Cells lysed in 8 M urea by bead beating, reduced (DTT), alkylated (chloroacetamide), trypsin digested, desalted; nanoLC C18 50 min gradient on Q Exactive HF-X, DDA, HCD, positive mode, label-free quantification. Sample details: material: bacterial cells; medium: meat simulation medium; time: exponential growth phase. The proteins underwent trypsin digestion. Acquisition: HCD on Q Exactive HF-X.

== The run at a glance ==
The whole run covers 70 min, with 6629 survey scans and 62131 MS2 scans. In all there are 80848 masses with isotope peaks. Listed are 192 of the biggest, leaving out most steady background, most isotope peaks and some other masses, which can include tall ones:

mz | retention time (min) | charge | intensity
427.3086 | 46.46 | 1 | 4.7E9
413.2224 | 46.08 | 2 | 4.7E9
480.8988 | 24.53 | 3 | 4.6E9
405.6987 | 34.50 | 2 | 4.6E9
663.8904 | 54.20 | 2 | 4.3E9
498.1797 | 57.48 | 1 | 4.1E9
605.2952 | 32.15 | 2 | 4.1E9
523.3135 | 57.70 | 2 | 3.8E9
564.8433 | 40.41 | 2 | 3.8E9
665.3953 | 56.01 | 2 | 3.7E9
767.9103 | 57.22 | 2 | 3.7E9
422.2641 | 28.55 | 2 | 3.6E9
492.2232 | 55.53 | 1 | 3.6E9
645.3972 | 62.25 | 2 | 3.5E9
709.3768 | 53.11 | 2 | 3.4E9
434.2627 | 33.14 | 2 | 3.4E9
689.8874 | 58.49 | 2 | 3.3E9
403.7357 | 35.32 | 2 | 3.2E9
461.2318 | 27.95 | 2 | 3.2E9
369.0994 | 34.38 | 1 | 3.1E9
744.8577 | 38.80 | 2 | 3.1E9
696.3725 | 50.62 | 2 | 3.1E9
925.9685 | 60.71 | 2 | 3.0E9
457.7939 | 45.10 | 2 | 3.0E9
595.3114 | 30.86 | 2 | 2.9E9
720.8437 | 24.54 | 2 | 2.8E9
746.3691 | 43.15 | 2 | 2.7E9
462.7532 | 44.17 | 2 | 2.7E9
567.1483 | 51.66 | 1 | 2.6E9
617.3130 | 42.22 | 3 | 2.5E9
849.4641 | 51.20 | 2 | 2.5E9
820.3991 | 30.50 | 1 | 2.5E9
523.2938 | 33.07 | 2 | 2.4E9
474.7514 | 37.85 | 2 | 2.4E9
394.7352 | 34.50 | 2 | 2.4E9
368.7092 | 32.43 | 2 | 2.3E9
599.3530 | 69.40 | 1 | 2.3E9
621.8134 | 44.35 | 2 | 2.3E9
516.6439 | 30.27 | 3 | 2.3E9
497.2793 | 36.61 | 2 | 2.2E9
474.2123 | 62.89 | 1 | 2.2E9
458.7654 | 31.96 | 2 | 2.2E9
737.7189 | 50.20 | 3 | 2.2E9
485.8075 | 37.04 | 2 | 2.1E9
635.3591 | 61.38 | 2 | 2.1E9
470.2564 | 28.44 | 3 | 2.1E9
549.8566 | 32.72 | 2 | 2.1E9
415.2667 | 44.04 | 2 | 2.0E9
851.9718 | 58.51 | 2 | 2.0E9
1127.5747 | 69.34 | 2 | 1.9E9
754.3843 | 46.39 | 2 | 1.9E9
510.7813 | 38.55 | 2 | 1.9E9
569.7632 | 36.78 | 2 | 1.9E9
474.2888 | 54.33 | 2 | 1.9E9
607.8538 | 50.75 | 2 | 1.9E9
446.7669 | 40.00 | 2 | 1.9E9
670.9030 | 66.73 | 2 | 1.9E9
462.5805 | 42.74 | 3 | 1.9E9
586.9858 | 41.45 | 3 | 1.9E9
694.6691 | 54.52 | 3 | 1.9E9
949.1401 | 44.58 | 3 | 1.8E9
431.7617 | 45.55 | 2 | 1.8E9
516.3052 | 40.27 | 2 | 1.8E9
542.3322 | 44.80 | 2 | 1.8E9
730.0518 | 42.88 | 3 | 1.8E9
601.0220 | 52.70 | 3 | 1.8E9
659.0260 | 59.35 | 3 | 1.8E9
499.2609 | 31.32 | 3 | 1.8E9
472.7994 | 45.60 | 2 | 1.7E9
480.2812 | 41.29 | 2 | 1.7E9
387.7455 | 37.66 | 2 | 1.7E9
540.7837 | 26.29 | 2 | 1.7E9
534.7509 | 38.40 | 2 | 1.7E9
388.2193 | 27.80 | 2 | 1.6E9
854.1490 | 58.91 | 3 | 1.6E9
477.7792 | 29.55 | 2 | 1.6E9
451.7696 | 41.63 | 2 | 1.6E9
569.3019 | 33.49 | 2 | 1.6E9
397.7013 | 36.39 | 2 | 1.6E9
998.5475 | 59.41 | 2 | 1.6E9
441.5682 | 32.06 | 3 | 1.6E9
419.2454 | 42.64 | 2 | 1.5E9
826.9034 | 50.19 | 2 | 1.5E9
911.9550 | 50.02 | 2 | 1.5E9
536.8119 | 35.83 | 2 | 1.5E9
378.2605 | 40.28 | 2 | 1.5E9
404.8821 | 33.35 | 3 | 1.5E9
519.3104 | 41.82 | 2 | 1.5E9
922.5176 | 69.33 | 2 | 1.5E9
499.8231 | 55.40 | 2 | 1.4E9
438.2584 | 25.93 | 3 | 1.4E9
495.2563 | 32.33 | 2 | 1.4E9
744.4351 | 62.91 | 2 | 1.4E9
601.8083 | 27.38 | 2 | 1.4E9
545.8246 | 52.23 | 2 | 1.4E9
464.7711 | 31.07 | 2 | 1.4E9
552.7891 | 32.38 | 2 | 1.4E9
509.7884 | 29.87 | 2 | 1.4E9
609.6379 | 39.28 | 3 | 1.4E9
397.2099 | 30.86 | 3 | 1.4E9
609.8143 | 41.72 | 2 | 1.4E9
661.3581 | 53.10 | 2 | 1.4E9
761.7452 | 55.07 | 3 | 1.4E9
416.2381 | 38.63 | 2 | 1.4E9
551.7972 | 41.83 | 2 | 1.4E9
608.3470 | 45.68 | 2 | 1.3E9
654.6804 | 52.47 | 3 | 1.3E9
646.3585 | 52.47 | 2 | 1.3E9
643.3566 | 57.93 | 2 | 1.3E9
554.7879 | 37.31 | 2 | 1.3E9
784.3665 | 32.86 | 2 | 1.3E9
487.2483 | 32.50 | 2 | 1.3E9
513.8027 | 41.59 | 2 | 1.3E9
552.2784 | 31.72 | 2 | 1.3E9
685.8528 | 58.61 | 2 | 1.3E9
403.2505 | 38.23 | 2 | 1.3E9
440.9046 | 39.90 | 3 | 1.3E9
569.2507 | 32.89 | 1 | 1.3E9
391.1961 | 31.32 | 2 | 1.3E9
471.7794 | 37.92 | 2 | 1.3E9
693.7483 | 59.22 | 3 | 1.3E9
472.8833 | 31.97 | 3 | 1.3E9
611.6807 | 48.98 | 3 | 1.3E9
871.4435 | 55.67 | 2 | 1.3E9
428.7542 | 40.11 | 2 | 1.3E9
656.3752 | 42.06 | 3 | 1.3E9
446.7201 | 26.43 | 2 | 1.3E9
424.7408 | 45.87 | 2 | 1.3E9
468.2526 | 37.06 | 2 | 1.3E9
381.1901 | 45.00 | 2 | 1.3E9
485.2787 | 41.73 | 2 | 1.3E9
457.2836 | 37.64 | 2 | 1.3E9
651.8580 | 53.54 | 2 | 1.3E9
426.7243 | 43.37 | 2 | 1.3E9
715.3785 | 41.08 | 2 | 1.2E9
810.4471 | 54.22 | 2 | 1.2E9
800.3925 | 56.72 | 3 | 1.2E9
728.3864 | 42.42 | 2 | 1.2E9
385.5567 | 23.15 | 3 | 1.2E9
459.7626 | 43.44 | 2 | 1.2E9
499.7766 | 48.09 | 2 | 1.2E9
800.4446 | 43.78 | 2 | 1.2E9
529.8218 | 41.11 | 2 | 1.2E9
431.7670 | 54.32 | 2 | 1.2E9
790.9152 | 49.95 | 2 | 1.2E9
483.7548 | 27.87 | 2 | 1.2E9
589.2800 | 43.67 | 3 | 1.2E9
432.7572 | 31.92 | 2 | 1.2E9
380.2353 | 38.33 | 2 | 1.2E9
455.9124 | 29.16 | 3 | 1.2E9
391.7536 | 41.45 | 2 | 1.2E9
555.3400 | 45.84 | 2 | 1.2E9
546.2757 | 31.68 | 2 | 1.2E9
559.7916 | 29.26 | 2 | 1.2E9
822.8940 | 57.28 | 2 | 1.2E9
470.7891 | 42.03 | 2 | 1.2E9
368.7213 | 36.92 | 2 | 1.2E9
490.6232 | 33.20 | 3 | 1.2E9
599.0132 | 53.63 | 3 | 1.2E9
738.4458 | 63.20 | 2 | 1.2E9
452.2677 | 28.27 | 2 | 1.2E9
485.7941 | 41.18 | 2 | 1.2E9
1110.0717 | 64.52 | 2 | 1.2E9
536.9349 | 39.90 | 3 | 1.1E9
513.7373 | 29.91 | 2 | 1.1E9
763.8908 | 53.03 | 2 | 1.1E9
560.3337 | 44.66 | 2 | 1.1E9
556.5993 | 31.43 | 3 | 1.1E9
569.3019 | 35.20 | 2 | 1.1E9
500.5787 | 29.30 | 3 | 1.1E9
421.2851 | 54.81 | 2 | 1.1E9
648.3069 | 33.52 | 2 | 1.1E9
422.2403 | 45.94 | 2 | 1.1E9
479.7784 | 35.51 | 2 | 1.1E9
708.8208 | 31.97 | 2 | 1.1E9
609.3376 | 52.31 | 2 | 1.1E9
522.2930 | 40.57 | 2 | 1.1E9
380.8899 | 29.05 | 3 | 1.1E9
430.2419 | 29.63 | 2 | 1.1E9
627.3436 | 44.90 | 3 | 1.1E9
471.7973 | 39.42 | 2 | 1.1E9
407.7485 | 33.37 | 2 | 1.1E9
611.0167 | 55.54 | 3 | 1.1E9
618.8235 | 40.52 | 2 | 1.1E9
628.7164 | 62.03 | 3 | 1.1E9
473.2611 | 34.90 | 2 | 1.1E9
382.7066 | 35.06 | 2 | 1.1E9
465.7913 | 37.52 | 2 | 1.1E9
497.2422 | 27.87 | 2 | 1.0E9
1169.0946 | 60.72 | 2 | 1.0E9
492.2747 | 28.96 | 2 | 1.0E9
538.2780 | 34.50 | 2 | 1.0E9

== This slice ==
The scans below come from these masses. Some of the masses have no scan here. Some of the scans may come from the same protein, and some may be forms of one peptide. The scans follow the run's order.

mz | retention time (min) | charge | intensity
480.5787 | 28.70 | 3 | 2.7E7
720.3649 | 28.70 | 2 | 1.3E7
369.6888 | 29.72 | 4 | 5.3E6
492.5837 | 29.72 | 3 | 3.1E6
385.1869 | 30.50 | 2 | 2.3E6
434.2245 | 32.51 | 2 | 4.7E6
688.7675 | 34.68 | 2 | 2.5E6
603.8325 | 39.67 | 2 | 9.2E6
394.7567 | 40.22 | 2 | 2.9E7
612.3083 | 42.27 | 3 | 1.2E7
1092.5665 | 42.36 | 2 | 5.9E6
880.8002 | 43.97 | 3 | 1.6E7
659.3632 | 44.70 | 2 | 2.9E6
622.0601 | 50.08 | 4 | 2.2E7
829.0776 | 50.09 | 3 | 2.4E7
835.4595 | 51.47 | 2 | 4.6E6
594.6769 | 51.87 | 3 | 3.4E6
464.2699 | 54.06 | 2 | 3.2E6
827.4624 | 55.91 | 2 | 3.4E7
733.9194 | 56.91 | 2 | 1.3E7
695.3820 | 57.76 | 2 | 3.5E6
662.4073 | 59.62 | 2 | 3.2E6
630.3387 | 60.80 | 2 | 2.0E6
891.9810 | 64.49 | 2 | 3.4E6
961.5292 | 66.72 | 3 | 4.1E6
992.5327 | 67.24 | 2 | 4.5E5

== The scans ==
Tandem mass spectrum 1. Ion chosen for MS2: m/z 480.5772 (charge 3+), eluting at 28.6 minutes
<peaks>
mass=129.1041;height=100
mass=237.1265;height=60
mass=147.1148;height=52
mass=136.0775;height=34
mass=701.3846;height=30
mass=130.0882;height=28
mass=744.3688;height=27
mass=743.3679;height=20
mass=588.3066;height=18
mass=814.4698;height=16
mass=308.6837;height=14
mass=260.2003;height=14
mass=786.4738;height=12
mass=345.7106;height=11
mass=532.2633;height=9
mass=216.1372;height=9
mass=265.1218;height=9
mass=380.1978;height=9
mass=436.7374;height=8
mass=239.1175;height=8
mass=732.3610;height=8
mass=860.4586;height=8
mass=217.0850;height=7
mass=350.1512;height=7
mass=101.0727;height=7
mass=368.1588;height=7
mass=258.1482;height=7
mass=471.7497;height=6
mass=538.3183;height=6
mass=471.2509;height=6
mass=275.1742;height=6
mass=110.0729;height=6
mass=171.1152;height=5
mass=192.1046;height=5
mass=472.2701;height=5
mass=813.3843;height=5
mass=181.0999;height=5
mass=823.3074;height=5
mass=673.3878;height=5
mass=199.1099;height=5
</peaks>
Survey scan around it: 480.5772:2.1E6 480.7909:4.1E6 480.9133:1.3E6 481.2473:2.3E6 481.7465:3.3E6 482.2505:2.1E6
Explained peaks: 147.1148 y1 +K; 275.1742 y2 +Q; 732.3610 y6; 860.4586 y7 +K; 588.3066 y10 2+ +TDV; 265.1218 b2 +TY; 129.1041 y1-H2O; 130.0882 y1-NH3; 258.1482 y2-NH3; 471.7497 y8-NH3 2+; 237.1265 a2; 101.0727 Q immonium; 136.0775 Y immonium
Putative IDs:
1) TYTDVKDNVEQK (prob. 0.90)

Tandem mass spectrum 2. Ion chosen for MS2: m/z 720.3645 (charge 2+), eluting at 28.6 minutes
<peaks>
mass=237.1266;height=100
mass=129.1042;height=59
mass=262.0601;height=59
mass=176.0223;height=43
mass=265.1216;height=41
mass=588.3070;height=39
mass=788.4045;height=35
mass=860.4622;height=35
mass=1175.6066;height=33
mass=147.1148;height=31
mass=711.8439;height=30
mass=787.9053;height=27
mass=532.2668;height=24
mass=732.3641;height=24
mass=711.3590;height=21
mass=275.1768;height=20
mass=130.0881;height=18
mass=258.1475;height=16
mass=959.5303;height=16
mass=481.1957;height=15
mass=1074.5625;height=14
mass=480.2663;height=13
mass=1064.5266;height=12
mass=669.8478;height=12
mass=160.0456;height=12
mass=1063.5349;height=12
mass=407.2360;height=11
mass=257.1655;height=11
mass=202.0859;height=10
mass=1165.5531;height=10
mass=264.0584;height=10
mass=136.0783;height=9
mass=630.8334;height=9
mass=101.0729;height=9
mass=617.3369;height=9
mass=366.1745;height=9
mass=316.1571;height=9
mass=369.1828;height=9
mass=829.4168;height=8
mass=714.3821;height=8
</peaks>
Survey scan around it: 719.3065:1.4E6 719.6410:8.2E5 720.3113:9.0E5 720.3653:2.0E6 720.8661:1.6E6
Same neutral mass as scan 1, in a different charge state and at about the same time. Recurring here: that scan's b2, y1, y2, y6, y7 and y10 2+.
Explained peaks: 147.1148 y1 +K; 275.1768 y2 +Q; 617.3369 y5 +NVE; 732.3641 y6 +D; 860.4622 y7 +K; 959.5303 y8 +V; 480.2663 y8 2+; 1074.5625 y9 +D; 1175.6066 y10 +T; 588.3070 y10 2+; 669.8478 y11 2+ +Y; 265.1216 b2 +TY; 366.1745 b3 +T; 481.1957 b4 +D; 1165.5531 b10; 129.1042 y1-H2O; 130.0881 y1-NH3; 257.1655 y2-H2O; 258.1475 y2-NH3; 237.1266 a2; 711.3590 precursor-H2O 2+; 711.8439 precursor-NH3 2+; 316.1571 int(TDV); 101.0729 Q immonium; 136.0783 Y immonium
Putative IDs:
1) TYTDVKDNVEQK (prob. 0.99)

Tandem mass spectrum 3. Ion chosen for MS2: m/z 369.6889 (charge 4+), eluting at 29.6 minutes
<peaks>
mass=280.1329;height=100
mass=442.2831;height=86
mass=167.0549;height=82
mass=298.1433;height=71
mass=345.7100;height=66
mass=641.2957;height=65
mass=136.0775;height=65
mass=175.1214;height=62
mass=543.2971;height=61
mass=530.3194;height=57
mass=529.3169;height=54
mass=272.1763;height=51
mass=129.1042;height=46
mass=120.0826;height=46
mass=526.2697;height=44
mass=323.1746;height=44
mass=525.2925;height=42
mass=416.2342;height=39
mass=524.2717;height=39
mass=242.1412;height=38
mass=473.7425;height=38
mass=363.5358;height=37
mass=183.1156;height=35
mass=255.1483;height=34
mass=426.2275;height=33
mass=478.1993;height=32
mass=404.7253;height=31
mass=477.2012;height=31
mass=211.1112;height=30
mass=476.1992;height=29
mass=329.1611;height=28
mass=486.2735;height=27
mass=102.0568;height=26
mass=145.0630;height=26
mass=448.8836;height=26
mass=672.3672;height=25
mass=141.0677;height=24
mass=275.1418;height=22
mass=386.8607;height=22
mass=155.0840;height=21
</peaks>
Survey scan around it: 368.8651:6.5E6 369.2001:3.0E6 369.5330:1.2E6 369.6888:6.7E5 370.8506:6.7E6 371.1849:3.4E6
Explained peaks: 175.1214 y1 +R; 416.2342 y6 2+; 473.7425 y7 2+ +D; 524.2717 y8 2+ +T; 136.0775 Y immonium
Putative IDs:
1) IEGETDHDYLKR (prob. 0.90)

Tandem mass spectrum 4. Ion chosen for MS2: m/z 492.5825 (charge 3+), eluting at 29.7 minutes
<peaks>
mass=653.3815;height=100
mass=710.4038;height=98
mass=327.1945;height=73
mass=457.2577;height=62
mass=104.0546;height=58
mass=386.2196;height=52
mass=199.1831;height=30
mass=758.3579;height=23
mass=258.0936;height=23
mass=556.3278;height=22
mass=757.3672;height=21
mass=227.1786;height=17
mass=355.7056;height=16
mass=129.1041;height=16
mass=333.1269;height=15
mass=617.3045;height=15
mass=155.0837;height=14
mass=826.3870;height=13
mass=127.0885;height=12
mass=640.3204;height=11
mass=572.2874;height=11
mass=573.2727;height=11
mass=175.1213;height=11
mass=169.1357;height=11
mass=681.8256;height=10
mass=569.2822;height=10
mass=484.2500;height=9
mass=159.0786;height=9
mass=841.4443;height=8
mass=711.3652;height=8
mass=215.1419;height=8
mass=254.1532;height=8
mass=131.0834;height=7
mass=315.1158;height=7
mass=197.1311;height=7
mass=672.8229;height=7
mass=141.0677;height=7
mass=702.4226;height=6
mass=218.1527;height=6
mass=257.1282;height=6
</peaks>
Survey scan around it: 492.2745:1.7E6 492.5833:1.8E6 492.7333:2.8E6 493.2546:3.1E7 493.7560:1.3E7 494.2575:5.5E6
Explained peaks: 175.1213 y1 +R; 617.3045 y10 2+; 681.8256 y11 2+ +E; 672.8229 y11-H2O 2+; 215.1419 a2
Putative IDs:
1) IEGETDHDYLKR (prob. 0.90)

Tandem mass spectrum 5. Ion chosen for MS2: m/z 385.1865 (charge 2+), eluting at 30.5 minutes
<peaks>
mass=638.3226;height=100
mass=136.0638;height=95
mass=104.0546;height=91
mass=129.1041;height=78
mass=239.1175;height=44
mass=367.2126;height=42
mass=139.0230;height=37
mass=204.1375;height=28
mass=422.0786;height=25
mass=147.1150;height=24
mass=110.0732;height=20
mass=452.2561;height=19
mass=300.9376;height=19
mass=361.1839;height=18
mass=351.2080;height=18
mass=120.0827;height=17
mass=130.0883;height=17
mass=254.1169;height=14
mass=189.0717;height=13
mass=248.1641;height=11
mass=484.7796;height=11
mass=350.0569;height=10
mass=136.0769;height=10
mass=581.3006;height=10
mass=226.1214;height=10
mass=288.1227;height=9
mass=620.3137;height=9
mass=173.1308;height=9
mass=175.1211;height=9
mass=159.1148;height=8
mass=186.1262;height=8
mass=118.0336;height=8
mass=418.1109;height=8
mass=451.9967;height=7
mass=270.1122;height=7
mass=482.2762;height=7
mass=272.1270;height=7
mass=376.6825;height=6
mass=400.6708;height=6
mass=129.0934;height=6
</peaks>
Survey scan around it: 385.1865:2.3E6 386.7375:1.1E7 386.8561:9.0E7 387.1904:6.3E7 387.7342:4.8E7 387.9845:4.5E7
Explained peaks: 147.1150 y1 +K; 204.1375 y2 +G; 351.2080 y3 +F; 452.2561 y4 +T; 581.3006 y5 +E; 638.3226 y6 +G; 189.0717 b2 +MG; 129.1041 y1-H2O; 130.0883 y1-NH3; 186.1262 y2-H2O; 620.3137 y6-H2O; 270.1122 int(GET-H2O); 288.1227 int(GET); 104.0546 M immonium; 120.0827 F immonium
Putative IDs:
1) MGETFGK (prob. 0.99)

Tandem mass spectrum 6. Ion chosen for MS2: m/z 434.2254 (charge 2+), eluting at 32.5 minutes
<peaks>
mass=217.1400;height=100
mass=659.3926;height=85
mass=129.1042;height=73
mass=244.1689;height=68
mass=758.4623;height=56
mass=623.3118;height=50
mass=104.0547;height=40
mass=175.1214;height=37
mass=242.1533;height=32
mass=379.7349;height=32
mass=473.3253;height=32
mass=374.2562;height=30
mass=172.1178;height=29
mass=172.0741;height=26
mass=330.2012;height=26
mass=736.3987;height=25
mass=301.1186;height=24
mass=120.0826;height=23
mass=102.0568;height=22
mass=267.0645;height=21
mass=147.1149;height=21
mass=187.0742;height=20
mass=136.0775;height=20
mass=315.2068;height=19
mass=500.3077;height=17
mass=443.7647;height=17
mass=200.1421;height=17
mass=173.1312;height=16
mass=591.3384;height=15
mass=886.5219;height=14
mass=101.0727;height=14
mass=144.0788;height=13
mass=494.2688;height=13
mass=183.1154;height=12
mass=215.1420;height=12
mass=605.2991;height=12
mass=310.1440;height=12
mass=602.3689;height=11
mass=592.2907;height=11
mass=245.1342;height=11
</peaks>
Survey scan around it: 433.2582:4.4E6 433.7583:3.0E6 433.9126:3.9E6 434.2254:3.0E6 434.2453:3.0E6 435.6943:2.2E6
Explained peaks: 147.1149 y1 +K; 244.1689 y2 +P; 494.2688 y4 +SY; 623.3118 y5 +E; 736.3987 y6 +I; 245.1342 b2 +MI; 129.1042 y1-H2O; 605.2991 y5-H2O; 217.1400 a2; 102.0568 E immonium; 104.0547 M immonium; 136.0775 Y immonium
Putative IDs:
1) MIESYPK (prob. 0.99)
Probably co-isolated: NGEIQVGEVAKR, charge 3, m/z 433.91; its peaks: 172.0741 b2; 175.1214 y1; 301.1186 b3; 374.2562 y3; 473.3253 y4; 602.3689 y5; 659.3926 y6; 758.4623 y7; 886.5219 y8

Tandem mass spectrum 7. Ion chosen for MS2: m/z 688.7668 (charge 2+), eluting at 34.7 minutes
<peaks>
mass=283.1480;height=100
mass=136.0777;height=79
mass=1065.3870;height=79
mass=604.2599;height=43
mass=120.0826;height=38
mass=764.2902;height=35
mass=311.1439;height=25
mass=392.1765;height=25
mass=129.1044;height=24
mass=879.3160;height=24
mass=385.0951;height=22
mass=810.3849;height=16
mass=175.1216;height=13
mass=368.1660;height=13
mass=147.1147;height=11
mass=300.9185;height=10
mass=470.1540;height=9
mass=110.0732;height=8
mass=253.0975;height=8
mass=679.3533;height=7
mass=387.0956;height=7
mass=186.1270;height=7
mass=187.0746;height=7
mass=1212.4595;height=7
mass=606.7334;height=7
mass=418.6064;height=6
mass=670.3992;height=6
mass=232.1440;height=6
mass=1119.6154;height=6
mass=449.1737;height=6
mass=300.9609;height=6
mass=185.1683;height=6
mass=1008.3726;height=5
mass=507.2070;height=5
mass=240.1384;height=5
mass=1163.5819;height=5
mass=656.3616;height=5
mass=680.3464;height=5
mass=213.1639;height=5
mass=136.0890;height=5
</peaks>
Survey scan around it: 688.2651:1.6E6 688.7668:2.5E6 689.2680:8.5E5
Explained peaks: 175.1216 y1 +R; 232.1440 y2 +G; 392.1765 y3 +C[+57.0215]; 507.2070 y4 +D; 604.2599 y5 +P; 764.2902 y6 +C[+57.0215]; 879.3160 y7 +D; 1008.3726 y8 +E; 1065.3870 y9 +G; 1212.4595 y10 +F; 606.7334 y10 2+; 311.1439 b2 +YF; 368.1660 b3 +G; 283.1480 a2; 187.0746 int(GE); 449.1737 int(FGED); 120.0826 F immonium; 136.0777 Y immonium
Putative IDs:
1) YFGEDC[+57.0215]PDC[+57.0215]GR via the M+1 peak (prob. 0.99)

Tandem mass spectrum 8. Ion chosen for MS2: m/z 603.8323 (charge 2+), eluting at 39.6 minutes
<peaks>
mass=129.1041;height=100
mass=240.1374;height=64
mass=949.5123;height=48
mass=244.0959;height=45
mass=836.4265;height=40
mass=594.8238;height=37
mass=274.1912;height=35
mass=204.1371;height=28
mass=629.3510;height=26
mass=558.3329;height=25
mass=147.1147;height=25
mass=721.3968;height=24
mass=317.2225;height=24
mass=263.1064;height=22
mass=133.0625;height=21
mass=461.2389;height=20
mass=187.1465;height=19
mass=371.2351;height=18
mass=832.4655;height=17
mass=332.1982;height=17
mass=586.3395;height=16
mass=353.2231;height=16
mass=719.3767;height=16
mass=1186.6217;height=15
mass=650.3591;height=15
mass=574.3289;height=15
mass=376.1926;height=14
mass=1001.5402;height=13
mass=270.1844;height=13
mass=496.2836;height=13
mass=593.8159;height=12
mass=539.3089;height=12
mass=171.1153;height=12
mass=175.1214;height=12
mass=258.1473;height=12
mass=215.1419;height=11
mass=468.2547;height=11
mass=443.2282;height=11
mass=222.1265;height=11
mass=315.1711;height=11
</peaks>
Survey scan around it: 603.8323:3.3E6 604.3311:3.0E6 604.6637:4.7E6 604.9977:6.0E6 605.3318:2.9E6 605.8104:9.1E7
Explained peaks: 147.1147 y1 +K; 204.1371 y2 +G; 332.1982 y3 +Q; 461.2389 y4 +E; 574.3289 y5 +I; 721.3968 y6 +F; 836.4265 y7 +D; 949.5123 y8 +L; 539.3089 y9 2+ +K; 258.1473 b2 +EK; 371.2351 b3 +L; 129.1041 y1-H2O; 315.1711 y3-NH3; 443.2282 y4-H2O; 240.1374 b2-H2O; 353.2231 b3-H2O; 468.2547 b4-H2O; 594.8238 precursor-H2O 2+; 263.1064 int(DF); 376.1926 int(LDF)
Putative IDs:
1) EKLDFIEQGK (prob. 0.99)

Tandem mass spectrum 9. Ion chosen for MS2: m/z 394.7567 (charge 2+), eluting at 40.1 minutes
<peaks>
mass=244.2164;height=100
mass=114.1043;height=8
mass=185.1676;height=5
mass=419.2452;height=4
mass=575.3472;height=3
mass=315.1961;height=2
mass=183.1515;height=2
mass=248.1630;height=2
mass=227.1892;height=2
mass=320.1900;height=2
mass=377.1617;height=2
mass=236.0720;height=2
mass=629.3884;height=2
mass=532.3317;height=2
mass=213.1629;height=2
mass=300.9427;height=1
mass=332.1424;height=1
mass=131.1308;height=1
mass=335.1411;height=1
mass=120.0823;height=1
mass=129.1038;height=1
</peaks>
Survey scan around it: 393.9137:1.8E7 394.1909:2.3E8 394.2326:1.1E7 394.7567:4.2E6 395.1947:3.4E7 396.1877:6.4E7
Explained peaks: no assignments
Putative IDs: no peptide assigned

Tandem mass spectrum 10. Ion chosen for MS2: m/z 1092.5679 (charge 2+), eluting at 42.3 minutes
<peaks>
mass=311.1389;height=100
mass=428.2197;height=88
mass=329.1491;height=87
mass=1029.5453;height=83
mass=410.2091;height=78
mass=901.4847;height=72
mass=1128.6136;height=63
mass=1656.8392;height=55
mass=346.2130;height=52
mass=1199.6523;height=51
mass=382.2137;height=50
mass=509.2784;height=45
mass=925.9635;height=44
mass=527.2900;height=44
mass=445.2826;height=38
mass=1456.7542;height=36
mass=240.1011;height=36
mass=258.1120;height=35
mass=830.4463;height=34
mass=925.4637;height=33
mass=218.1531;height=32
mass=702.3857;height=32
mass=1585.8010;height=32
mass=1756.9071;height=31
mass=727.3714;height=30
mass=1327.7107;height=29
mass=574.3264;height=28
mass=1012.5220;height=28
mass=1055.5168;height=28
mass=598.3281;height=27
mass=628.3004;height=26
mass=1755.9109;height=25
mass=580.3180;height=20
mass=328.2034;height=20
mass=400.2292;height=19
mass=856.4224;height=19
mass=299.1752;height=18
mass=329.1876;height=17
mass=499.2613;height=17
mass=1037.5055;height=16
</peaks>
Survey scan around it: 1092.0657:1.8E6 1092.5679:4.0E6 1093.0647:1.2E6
Explained peaks: 218.1531 y2 +AK; 346.2130 y3 +Q; 445.2826 y4 +V; 574.3264 y5 +E; 702.3857 y6 +Q; 830.4463 y7 +Q; 901.4847 y8 +A; 1029.5453 y9 +Q; 1128.6136 y10 +V; 1199.6523 y11 +A; 1327.7107 y12 +Q; 1456.7542 y13 +E; 1585.8010 y14 +E; 1656.8392 y15 +A; 1755.9109 y16 +V; 258.1120 b2 +EQ; 329.1491 b3 +A; 428.2197 b4 +V; 527.2900 b5 +V; 598.3281 b6 +A; 727.3714 b7 +E; 856.4224 b8 +E; 1055.5168 b10 +QA; 328.2034 y3-H2O; 329.1876 y3-NH3; 1012.5220 y9-NH3; 240.1011 b2-H2O; 311.1389 b3-H2O; 410.2091 b4-H2O; 509.2784 b5-H2O; 580.3180 b6-H2O; 1037.5055 b10-H2O; 299.1752 int(QAV); 1756.9071 y16 iso1
Putative IDs:
1) EQAVVAEEQAVQAQQEVQAK via the M+1 peak (prob. 0.99)

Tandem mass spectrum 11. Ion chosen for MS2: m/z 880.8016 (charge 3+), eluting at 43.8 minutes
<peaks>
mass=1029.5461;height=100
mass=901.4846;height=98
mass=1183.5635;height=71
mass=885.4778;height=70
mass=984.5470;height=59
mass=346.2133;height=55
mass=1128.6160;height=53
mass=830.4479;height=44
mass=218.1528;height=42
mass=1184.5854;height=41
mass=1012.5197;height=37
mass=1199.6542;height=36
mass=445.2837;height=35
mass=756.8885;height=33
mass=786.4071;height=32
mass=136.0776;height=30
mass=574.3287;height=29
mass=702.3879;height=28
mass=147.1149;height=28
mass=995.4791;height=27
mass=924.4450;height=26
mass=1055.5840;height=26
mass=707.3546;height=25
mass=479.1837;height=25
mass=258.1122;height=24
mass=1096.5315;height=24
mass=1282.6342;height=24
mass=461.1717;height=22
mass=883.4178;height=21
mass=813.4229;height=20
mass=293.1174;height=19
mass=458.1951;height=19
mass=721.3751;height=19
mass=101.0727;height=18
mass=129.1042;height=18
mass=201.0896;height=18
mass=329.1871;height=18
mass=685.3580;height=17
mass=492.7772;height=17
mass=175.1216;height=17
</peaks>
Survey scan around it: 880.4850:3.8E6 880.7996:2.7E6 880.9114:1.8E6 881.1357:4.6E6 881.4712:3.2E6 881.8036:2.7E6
Explained peaks: 147.1149 y1 +K; 218.1528 y2 +A; 346.2133 y3 +Q; 445.2837 y4 +V; 574.3287 y5 +E; 702.3879 y6 +Q; 830.4479 y7 +Q; 901.4846 y8 +A; 1029.5461 y9 +Q; 1128.6160 y10 +V; 1199.6542 y11 +A; 786.4071 b7; 885.4778 b8 +V; 984.5470 b9 +V; 492.7772 b9 2+; 1055.5840 b10 +A; 721.3751 b13 2+ +EEQ; 756.8885 b14 2+ +A; 129.1042 y1-H2O; 329.1871 y3-NH3; 685.3580 y6-NH3; 813.4229 y7-NH3; 1012.5197 y9-NH3; 201.0896 int(AE); 258.1122 int(EQ); 458.1951 int(AEEQ); 101.0727 Q immonium
Putative IDs:
1) LSEKEQAVVAEEQAVQAQQEVQAK (prob. 0.99)
Probably co-isolated: EGYEVSTAYDGEEALK, charge 2, m/z 880.91; its peaks: 479.1837 b4; 924.4450 y8; 995.4791 y9; 1096.5315 y10; 1183.5635 y11; 1282.6342 y12

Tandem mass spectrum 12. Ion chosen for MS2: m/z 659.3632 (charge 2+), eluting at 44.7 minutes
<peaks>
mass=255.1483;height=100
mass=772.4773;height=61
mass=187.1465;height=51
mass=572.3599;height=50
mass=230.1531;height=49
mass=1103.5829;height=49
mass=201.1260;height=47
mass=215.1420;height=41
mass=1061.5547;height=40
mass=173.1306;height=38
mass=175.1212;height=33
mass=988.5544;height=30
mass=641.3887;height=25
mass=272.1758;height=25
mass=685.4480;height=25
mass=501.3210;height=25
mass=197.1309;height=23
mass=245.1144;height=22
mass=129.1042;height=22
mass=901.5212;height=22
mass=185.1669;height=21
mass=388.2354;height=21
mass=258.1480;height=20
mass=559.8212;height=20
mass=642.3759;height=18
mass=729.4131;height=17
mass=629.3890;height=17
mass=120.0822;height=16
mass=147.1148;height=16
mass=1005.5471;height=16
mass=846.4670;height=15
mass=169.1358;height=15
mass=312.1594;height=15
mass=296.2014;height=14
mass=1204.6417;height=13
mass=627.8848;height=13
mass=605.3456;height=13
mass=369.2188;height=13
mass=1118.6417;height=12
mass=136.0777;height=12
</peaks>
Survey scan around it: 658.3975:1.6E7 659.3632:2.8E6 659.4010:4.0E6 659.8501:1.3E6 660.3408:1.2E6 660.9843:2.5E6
Explained peaks: 175.1212 y1 +R; 388.2354 y3 +NV; 501.3210 y4 +L; 572.3599 y5 +A; 685.4480 y6 +L; 772.4773 y7 +S; 901.5212 y8 +E; 988.5544 y9 +S; 1103.5829 y10 +D; 1204.6417 y11 +T; 215.1420 b2 +LT; 197.1309 b2-H2O; 312.1594 b3-H2O; 187.1465 a2; 173.1306 int(SL-CO); 201.1260 int(SL)
Putative IDs:
1) LTDSESLALNVR (prob. 0.99)

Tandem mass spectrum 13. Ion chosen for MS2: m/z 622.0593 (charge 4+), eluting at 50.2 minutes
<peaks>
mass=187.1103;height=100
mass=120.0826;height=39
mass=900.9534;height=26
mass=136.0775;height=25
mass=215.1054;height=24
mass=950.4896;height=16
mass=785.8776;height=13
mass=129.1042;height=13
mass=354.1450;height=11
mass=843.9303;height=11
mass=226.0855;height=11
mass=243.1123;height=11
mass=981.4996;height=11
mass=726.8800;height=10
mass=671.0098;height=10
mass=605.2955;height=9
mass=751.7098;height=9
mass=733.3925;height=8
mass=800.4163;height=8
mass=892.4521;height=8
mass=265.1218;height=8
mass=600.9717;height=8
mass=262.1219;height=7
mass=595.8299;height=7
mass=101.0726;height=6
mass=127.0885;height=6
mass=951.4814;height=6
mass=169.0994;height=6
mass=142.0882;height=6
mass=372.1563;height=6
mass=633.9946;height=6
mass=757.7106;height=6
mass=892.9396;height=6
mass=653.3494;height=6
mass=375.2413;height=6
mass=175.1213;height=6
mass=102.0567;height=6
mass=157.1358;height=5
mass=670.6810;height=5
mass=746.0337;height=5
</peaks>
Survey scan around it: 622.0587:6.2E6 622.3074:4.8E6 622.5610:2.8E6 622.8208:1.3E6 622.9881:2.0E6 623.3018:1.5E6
Explained peaks: 175.1213 y1 +R; 375.2413 y3 +VT; 605.2955 y5 +DD; 733.3925 y6 +K; 595.8299 y10 2+; 653.3494 y11 2+ +D; 726.8800 y12 2+ +F; 800.4163 y13 2+ +F; 843.9303 y14 2+ +S; 900.9534 y15 2+ +N; 600.9717 y15 3+; 950.4896 y16 2+ +V; 633.9946 y16 3+; 757.7106 y19 3+ +ENQ; 215.1054 b2 +DV; 187.1103 a2; 243.1123 int(NQ); 354.1450 int(ENQ-H2O); 372.1563 int(ENQ); 101.0726 Q immonium; 102.0567 E immonium; 120.0826 F immonium
Putative IDs:
1) DVENQVNSFFDKETVKDDVTR (prob. 0.99)

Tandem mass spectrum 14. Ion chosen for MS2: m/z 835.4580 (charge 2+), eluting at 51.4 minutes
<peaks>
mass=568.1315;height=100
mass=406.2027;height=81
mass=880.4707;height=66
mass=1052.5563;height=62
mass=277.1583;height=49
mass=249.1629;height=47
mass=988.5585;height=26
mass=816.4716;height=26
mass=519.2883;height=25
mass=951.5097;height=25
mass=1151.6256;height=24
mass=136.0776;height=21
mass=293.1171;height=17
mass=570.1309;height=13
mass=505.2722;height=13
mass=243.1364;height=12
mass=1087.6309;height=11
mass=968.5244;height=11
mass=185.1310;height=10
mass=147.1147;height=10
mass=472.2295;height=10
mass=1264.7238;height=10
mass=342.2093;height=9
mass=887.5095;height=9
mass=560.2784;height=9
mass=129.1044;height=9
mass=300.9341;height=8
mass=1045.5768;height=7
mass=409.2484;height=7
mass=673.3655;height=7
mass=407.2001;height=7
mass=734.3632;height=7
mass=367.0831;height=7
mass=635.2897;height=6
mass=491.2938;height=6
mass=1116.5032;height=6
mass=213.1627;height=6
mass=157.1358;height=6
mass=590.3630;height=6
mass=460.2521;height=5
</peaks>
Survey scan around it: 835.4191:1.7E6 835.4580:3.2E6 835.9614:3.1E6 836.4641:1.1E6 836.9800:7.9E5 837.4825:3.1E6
Explained peaks: 147.1147 y1 +K; 409.2484 y3 +YV; 880.4707 y7; 951.5097 y8 +A; 1052.5563 y9 +T; 1151.6256 y10 +V; 1264.7238 y11 +L; 277.1583 b2 +LY; 406.2027 b3 +E; 519.2883 b4 +L; 129.1044 y1-H2O; 491.2938 y4-NH3; 816.4716 y7-CH4SO; 887.5095 y8-CH4SO; 988.5585 y9-CH4SO; 1087.6309 y10-CH4SO; 249.1629 a2; 213.1627 int(LV); 243.1364 int(EL); 293.1171 int(YE); 342.2093 int(ELV); 472.2295 int(PQM[+15.9949]V); 505.2722 int(YELV); 635.2897 int(PQM[+15.9949]VY); 734.3632 int(PQM[+15.9949]VYV); 136.0776 Y immonium
Putative IDs:
1) LYELVTAPQM[+15.9949]VYVK (prob. 0.99)

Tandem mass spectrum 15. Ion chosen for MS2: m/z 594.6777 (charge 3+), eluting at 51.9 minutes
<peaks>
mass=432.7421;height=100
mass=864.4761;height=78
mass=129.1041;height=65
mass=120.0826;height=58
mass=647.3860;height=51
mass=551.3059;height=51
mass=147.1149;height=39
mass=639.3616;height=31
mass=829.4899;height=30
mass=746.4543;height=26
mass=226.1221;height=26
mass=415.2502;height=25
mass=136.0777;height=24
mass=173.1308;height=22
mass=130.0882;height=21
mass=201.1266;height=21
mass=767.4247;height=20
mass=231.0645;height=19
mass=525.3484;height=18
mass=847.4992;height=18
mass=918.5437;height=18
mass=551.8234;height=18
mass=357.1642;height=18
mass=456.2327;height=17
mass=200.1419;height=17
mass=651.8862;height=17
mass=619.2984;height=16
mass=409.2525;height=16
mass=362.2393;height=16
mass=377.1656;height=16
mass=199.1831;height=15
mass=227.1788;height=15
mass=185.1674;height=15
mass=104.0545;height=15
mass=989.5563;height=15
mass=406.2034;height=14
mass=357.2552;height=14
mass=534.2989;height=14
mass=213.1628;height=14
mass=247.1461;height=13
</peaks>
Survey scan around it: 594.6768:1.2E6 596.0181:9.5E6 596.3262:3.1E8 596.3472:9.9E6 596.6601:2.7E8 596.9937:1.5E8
Explained peaks: 147.1149 y1 +K; 409.2525 y3 +YV; 639.3616 y5 +MV; 767.4247 y6 +Q; 864.4761 y7 +P; 432.7421 y7 2+; 534.2989 b4; 647.3860 b5 +L; 746.4543 b6 +V; 847.4992 b7 +T; 918.5437 b8 +A; 129.1041 y1-H2O; 130.0882 y1-NH3; 829.4899 b7-H2O; 415.2502 b7-H2O 2+; 173.1308 int(VT-CO); 185.1674 int(LV-CO); 201.1266 int(VT); 213.1628 int(LV); 226.1221 int(PQ); 357.1642 int(PQM); 406.2034 int(LYE); 456.2327 int(PQMV); 619.2984 int(PQMVY); 104.0545 M immonium; 136.0777 Y immonium
Putative IDs:
1) KLYELVTAPQMVYVK (prob. 0.99)

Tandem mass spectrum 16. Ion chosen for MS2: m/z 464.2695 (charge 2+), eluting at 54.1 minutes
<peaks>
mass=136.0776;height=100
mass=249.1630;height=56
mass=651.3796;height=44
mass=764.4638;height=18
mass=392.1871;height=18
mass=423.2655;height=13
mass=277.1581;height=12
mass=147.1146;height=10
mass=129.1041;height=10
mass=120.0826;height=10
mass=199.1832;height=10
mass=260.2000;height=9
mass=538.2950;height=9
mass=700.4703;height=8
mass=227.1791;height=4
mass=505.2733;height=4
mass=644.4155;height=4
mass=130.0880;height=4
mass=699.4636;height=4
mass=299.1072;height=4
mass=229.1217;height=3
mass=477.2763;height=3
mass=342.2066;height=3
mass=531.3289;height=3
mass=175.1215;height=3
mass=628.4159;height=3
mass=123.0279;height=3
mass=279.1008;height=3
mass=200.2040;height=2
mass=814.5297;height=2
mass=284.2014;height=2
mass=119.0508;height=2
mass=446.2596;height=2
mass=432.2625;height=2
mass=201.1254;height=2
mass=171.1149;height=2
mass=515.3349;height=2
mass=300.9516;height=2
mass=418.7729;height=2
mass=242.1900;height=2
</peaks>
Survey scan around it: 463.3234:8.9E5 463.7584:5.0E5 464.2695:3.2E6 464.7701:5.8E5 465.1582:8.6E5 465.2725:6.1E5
Explained peaks: 147.1146 y1 +K; 260.2000 y2 +L; 423.2655 y3 +Y; 538.2950 y4 +D; 651.3796 y5 +L; 764.4638 y6 +L; 277.1581 b2 +YL; 505.2733 b4 +LD; 129.1041 y1-H2O; 130.0880 y1-NH3; 242.1900 y2-H2O; 249.1630 a2; 477.2763 a4; 199.1832 int(LL-CO); 201.1254 int(LD-CO); 227.1791 int(LL); 229.1217 int(LD); 279.1008 int(DY); 342.2066 int(LLD); 392.1871 int(LDY); 136.0776 Y immonium
Putative IDs:
1) YLLDYLK (prob. 0.99)

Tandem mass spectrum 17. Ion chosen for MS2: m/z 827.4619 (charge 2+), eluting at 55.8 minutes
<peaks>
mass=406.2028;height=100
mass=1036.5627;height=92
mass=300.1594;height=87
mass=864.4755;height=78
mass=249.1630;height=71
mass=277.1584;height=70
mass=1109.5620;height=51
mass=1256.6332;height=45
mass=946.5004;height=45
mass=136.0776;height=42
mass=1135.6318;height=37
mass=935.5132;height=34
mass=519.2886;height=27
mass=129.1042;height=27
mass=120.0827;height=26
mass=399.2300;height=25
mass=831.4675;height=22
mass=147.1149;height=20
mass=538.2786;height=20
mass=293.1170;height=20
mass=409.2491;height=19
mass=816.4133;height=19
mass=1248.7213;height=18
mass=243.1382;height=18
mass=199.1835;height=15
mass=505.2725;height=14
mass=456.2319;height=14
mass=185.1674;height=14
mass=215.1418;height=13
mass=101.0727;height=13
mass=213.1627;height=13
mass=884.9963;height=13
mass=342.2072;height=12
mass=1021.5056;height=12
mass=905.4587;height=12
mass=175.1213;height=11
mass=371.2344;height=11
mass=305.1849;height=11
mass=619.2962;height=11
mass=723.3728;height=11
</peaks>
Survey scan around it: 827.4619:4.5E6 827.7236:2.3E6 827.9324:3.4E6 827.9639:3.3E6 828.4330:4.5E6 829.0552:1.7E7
Against scan 14, the neutral mass is about 15.99 Da lighter. Recurring here: scan 14's b2, b3, b4, y1 and y3. Shifted by that mass: that scan's y7 to 864.4755, y8 to 935.5132, y9 to 1036.5627, y10 to 1135.6318, y11 to 1248.7213.
Explained peaks: 147.1149 y1 +K; 409.2491 y3 +YV; 864.4755 y7; 935.5132 y8 +A; 1036.5627 y9 +T; 1135.6318 y10 +V; 1248.7213 y11 +L; 277.1584 b2 +LY; 406.2028 b3 +E; 519.2886 b4 +L; 129.1042 y1-H2O; 249.1630 a2; 185.1674 int(LV-CO); 213.1627 int(LV); 215.1418 int(EL-CO); 243.1382 int(EL); 293.1170 int(YE); 342.2072 int(ELV); 456.2319 int(PQMV); 505.2725 int(YELV); 619.2962 int(PQMVY); 101.0727 Q immonium; 136.0776 Y immonium
Putative IDs:
1) LYELVTAPQMVYVK (prob. 0.99)
Probably co-isolated: ADIVFYNGLNLETGK, charge 2, m/z 827.44; its peaks: 300.1594 b3; 305.1849 y3; 399.2300 b4; 831.4675 y8

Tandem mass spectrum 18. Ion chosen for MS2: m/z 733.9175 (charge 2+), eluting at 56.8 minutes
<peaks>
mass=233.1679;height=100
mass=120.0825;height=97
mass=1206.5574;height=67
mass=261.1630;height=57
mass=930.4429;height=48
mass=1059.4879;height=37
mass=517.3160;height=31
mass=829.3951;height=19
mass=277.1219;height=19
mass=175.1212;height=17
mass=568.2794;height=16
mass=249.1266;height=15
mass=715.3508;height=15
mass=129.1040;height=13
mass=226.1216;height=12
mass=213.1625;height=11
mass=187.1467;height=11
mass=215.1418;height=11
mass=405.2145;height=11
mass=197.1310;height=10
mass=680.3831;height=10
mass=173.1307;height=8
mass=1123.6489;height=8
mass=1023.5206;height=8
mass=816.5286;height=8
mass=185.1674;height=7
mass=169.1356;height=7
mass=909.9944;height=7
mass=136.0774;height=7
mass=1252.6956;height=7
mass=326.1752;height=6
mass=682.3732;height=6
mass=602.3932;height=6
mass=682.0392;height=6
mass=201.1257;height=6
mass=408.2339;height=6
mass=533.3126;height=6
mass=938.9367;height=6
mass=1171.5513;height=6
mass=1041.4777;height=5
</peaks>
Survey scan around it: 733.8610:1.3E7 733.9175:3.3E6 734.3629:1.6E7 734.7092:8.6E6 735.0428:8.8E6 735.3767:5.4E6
Explained peaks: 602.3932 y6; 816.5286 y8 +TI; 1123.6489 y11 +SGY; 1252.6956 y12 +E; 215.1418 b2 +IT; 129.1040 y1-H2O; 197.1310 b2-H2O; 326.1752 b3-H2O; 187.1467 a2; 136.0774 Y immonium
Putative IDs:
1) ITESGYTIAAILSK (prob. 0.90)
Probably co-isolated: FLFETNFYTER, charge 2, m/z 733.86; its peaks: 175.1212 y1; 261.1630 b2; 405.2145 y3; 408.2339 b3; 568.2794 y4; 715.3508 y5; 829.3951 y6; 930.4429 y7; 1059.4879 y8; 1206.5574 y9

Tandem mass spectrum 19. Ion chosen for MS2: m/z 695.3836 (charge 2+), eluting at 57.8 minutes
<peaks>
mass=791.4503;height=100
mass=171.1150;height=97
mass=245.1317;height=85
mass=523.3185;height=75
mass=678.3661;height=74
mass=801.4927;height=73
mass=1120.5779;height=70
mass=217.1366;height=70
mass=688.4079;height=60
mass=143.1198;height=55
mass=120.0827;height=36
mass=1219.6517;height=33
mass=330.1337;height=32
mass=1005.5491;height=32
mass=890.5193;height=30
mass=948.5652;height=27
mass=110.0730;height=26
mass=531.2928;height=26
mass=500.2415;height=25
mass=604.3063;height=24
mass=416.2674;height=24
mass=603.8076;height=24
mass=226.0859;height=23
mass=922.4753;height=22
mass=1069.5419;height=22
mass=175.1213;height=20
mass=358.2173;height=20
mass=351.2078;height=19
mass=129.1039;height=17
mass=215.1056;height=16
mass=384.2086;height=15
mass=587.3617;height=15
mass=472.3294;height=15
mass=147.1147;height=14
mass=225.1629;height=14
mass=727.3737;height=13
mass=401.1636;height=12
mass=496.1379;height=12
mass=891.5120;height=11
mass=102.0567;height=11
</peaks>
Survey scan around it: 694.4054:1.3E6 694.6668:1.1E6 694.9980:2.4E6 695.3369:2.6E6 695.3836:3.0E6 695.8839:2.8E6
Explained peaks: 175.1213 y1 +R; 416.2674 y3 +QL; 531.2928 y4 +D; 678.3661 y5 +F; 791.4503 y6 +L; 890.5193 y7 +V; 1005.5491 y8 +D; 1120.5779 y9 +D; 1219.6517 y10 +V; 171.1150 b2 +VA; 500.2415 b5 +VDD; 143.1198 a2; 215.1056 int(VD); 330.1337 int(VDD); 120.0827 F immonium
Putative IDs:
1) VAVDDVLFDQLR (prob. 0.99)

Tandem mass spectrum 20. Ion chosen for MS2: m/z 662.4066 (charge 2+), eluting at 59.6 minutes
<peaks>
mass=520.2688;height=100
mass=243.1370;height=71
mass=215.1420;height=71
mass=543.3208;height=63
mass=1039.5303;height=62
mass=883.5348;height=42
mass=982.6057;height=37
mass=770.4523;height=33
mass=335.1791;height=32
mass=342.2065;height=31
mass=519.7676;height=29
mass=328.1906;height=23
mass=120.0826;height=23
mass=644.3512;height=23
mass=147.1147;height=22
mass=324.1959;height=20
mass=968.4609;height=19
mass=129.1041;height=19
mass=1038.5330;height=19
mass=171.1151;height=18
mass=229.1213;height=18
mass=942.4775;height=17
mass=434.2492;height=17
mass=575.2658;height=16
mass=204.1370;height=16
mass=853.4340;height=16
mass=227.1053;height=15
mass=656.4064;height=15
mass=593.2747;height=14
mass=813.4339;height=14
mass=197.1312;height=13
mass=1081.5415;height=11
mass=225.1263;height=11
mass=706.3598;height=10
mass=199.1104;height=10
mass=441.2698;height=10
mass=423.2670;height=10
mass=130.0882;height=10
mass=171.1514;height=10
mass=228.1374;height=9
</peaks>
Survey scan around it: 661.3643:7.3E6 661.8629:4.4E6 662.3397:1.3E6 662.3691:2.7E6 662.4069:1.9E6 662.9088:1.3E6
Explained peaks: 147.1147 y1 +K; 543.3208 y5; 656.4064 y6 +L; 770.4523 y7 +N; 883.5348 y8 +L; 982.6057 y9 +V; 243.1370 b2 +EL; 342.2065 b3 +V; 129.1041 y1-H2O; 130.0882 y1-NH3; 225.1263 b2-H2O; 324.1959 b3-H2O; 423.2670 b4-H2O; 215.1420 a2; 171.1151 int(GL); 228.1374 int(LN)
Putative IDs:
1) ELVVLNLPGLEK (prob. 0.99)

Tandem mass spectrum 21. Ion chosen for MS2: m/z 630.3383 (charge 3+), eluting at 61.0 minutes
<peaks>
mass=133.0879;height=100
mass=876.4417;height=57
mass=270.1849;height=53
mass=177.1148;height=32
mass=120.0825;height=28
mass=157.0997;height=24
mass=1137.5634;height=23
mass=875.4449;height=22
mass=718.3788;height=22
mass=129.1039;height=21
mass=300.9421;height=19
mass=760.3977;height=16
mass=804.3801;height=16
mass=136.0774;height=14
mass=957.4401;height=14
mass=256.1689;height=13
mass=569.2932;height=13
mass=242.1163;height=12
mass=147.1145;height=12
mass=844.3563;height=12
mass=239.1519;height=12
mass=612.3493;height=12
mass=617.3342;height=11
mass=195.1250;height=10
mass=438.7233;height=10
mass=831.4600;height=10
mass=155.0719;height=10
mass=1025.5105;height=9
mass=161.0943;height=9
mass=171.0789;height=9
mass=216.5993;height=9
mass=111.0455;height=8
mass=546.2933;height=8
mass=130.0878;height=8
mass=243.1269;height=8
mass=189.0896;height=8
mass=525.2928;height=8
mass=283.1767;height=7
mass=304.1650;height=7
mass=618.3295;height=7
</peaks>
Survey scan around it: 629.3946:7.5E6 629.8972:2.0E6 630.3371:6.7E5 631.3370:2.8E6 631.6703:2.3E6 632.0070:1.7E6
Explained peaks: 304.1650 y2 +ER; 546.2933 y4 +IE; 617.3342 y5 +A; 718.3788 y6 +T; 831.4600 y7 +I; 844.3563 b7; 957.4401 b8 +L; 120.0825 F immonium
Putative IDs:
1) DFHDTDLLVITAIEER via the M+2 peak (prob. 0.90)

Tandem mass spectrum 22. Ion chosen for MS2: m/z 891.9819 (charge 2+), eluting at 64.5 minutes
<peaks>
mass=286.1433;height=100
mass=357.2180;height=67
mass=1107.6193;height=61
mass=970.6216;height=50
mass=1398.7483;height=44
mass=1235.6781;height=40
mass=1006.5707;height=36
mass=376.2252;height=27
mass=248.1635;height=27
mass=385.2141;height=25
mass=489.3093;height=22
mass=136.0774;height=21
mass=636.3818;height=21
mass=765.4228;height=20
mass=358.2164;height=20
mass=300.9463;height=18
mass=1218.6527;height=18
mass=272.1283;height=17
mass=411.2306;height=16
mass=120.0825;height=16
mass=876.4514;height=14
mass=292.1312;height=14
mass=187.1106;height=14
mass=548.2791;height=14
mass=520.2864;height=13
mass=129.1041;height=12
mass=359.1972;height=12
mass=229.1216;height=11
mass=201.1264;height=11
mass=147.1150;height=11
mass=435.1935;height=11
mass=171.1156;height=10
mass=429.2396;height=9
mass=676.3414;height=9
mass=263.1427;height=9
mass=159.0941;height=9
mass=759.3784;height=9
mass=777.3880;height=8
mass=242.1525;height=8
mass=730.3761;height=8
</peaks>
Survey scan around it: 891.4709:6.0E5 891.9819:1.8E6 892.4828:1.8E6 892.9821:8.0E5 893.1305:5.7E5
Explained peaks: 147.1150 y1 +K; 248.1635 y2 +T; 376.2252 y3 +Q; 489.3093 y4 +I; 636.3818 y5 +F; 765.4228 y6 +E; 1006.5707 y8 +IQ; 1107.6193 y9 +T; 1235.6781 y10 +Q; 1398.7483 y11 +Y; 171.1156 b2 +LG; 286.1433 b3 +D; 385.2141 b4 +V; 548.2791 b5 +Y; 676.3414 b6 +Q; 777.3880 b7 +T; 129.1041 y1-H2O; 358.2164 y3-H2O; 359.1972 y3-NH3; 876.4514 y7-NH3; 1218.6527 y10-NH3; 759.3784 b7-H2O; 357.2180 a4; 520.2864 a5; 242.1525 int(IQ); 263.1427 int(VY); 272.1283 int(GDV); 292.1312 int(YQ); 435.1935 int(GDVY); 120.0825 F immonium; 136.0774 Y immonium
Putative IDs:
1) LGDVYQTIQEFIQTK (prob. 0.99)

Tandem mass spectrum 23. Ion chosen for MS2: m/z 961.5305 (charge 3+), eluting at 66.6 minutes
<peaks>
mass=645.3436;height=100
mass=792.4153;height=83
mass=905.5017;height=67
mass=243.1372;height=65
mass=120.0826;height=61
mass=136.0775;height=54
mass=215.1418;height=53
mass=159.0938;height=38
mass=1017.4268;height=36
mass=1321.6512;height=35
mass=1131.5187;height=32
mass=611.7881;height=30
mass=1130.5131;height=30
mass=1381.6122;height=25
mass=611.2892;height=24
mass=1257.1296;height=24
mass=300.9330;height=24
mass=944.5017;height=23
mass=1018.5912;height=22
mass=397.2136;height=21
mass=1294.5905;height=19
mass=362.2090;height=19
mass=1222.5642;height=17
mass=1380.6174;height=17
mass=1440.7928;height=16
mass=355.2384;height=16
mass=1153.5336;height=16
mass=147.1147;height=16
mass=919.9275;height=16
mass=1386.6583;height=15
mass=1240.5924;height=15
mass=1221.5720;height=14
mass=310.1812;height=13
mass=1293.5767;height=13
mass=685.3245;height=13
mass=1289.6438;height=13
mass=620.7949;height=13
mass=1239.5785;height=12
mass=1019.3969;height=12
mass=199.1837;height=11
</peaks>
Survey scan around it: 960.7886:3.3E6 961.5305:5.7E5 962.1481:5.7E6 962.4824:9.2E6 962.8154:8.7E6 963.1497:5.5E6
Explained peaks: 147.1147 y1 +K; 310.1812 y2 +Y; 1440.7928 y12; 355.2384 b3 +ILQ; 199.1837 a2; 120.0826 F immonium; 136.0775 Y immonium
Putative IDs:
1) ILQFIGNNEEAIVPLVHLVDIDEYK via the M+1 peak (prob. 0.50)

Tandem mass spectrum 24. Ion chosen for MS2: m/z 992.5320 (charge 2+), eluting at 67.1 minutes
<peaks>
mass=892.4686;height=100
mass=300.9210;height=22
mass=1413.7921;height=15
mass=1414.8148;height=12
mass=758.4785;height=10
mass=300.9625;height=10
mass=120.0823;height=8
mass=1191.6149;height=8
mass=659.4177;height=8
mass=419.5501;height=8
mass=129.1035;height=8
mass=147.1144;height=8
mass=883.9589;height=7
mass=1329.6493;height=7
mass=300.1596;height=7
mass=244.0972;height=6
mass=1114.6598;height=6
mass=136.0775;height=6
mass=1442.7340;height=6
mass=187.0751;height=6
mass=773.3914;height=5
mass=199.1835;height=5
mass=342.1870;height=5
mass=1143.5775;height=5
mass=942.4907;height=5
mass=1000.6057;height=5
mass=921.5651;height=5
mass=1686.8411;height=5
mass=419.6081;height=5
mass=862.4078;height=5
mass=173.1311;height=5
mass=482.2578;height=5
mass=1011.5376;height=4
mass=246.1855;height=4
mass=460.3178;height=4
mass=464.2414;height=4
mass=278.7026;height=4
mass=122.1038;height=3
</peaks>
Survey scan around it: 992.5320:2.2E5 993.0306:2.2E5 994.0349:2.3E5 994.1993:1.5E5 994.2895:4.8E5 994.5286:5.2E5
Explained peaks: 147.1144 y1 +K; 482.2578 y4 +STF; 773.3914 y6 +YQ; 1143.5775 y9 +EQI; 1329.6493 y10 +W; 1442.7340 y11 +L; 1686.8411 y13 +PF; 892.4686 y14 2+ +P; 129.1035 y1-H2O; 464.2414 y4-H2O; 883.9589 y14-NH3 2+; 173.1311 a2; 120.0823 F immonium; 136.0775 Y immonium
Putative IDs:
1) SLPPFLWEQIYQSTFK (prob. 0.95)

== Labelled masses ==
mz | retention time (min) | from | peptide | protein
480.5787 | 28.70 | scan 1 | TYTDVKDNVEQK | MapZ extracellular domain-containing protein (A0AAW9KBY0)
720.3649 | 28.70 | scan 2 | TYTDVKDNVEQK | MapZ extracellular domain-containing protein (A0AAW9KBY0)
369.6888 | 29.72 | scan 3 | IEGETDHDYLKR | Lactate dehydrogenase (A0AAW9K6J4)
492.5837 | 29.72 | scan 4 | IEGETDHDYLKR | Lactate dehydrogenase (A0AAW9K6J4)
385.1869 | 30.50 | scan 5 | MGETFGK | recQ
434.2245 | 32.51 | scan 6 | MIESYPK | DNA repair exonuclease (A0AAW9KAC1)
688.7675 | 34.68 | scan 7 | YFGEDC[+57.0215]PDC[+57.0215]GR via the M+1 peak | recQ
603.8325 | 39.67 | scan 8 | EKLDFIEQGK | Lactate dehydrogenase (A0AAW9K6J4)
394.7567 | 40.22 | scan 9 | unlabelled | -
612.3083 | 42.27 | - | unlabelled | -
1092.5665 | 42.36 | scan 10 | EQAVVAEEQAVQAQQEVQAK via the M+1 peak | MapZ extracellular domain-containing protein (A0AAW9KBY0)
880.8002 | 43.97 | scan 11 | LSEKEQAVVAEEQAVQAQQEVQAK | MapZ extracellular domain-containing protein (A0AAW9KBY0)
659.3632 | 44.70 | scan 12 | LTDSESLALNVR | DNA repair exonuclease (A0AAW9KAC1)
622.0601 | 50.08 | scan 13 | DVENQVNSFFDKETVKDDVTR | MapZ extracellular domain-containing protein (A0AAW9KBY0)
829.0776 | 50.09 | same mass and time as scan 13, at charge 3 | DVENQVNSFFDKETVKDDVTR | MapZ extracellular domain-containing protein (A0AAW9KBY0)
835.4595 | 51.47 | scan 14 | LYELVTAPQM[+15.9949]VYVK | MapZ extracellular domain-containing protein (A0AAW9KBY0)
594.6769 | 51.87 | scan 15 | KLYELVTAPQMVYVK | MapZ extracellular domain-containing protein (A0AAW9KBY0)
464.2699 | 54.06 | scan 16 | YLLDYLK | recQ
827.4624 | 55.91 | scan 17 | LYELVTAPQMVYVK | MapZ extracellular domain-containing protein (A0AAW9KBY0)
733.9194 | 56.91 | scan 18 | ITESGYTIAAILSK | Lactate dehydrogenase (A0AAW9K6J4)
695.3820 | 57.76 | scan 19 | VAVDDVLFDQLR | recQ
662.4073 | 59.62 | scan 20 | ELVVLNLPGLEK | Lactate dehydrogenase (A0AAW9K6J4)
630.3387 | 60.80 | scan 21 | DFHDTDLLVITAIEER via the M+2 peak | Lactate dehydrogenase (A0AAW9K6J4)
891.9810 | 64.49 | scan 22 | LGDVYQTIQEFIQTK | DNA repair exonuclease (A0AAW9KAC1)
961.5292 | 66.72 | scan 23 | ILQFIGNNEEAIVPLVHLVDIDEYK via the M+1 peak (uncertain) | Lactate dehydrogenase (A0AAW9K6J4), if the peptide is right
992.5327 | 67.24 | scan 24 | SLPPFLWEQIYQSTFK | DNA repair exonuclease (A0AAW9KAC1)

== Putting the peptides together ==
- Scans 1, 2, 10, 11, 13, 14, 15 and 17: 6 peptides of MapZ extracellular domain-containing protein (RAK27_18605, A0AAW9KBY0). These scans cover residues 62-73, 97-111, 170-190 and 223-246 of its 358 residues.
- Scans 3, 4, 8, 18, 20 and 21: 5 peptides of Lactate dehydrogenase (RAK27_16760, A0AAW9K6J4). These scans cover residues 33-44, 69-96, 228-241 and 306-315 of its 315 residues. Scan 23 may belong here too.
- Scans 5, 7, 16 and 19: 4 peptides of DNA helicase RecQ (recQ, A0AAW9K2P4). These scans cover residues 219-225, 382-392, 419-425 and 512-523 of its 589 residues.
- Scans 6, 12, 22 and 24: 4 peptides of DNA repair exonuclease (RAK27_15580, A0AAW9KAC1). These scans cover residues 21-36, 146-152, 265-279 and 292-303 of its 413 residues.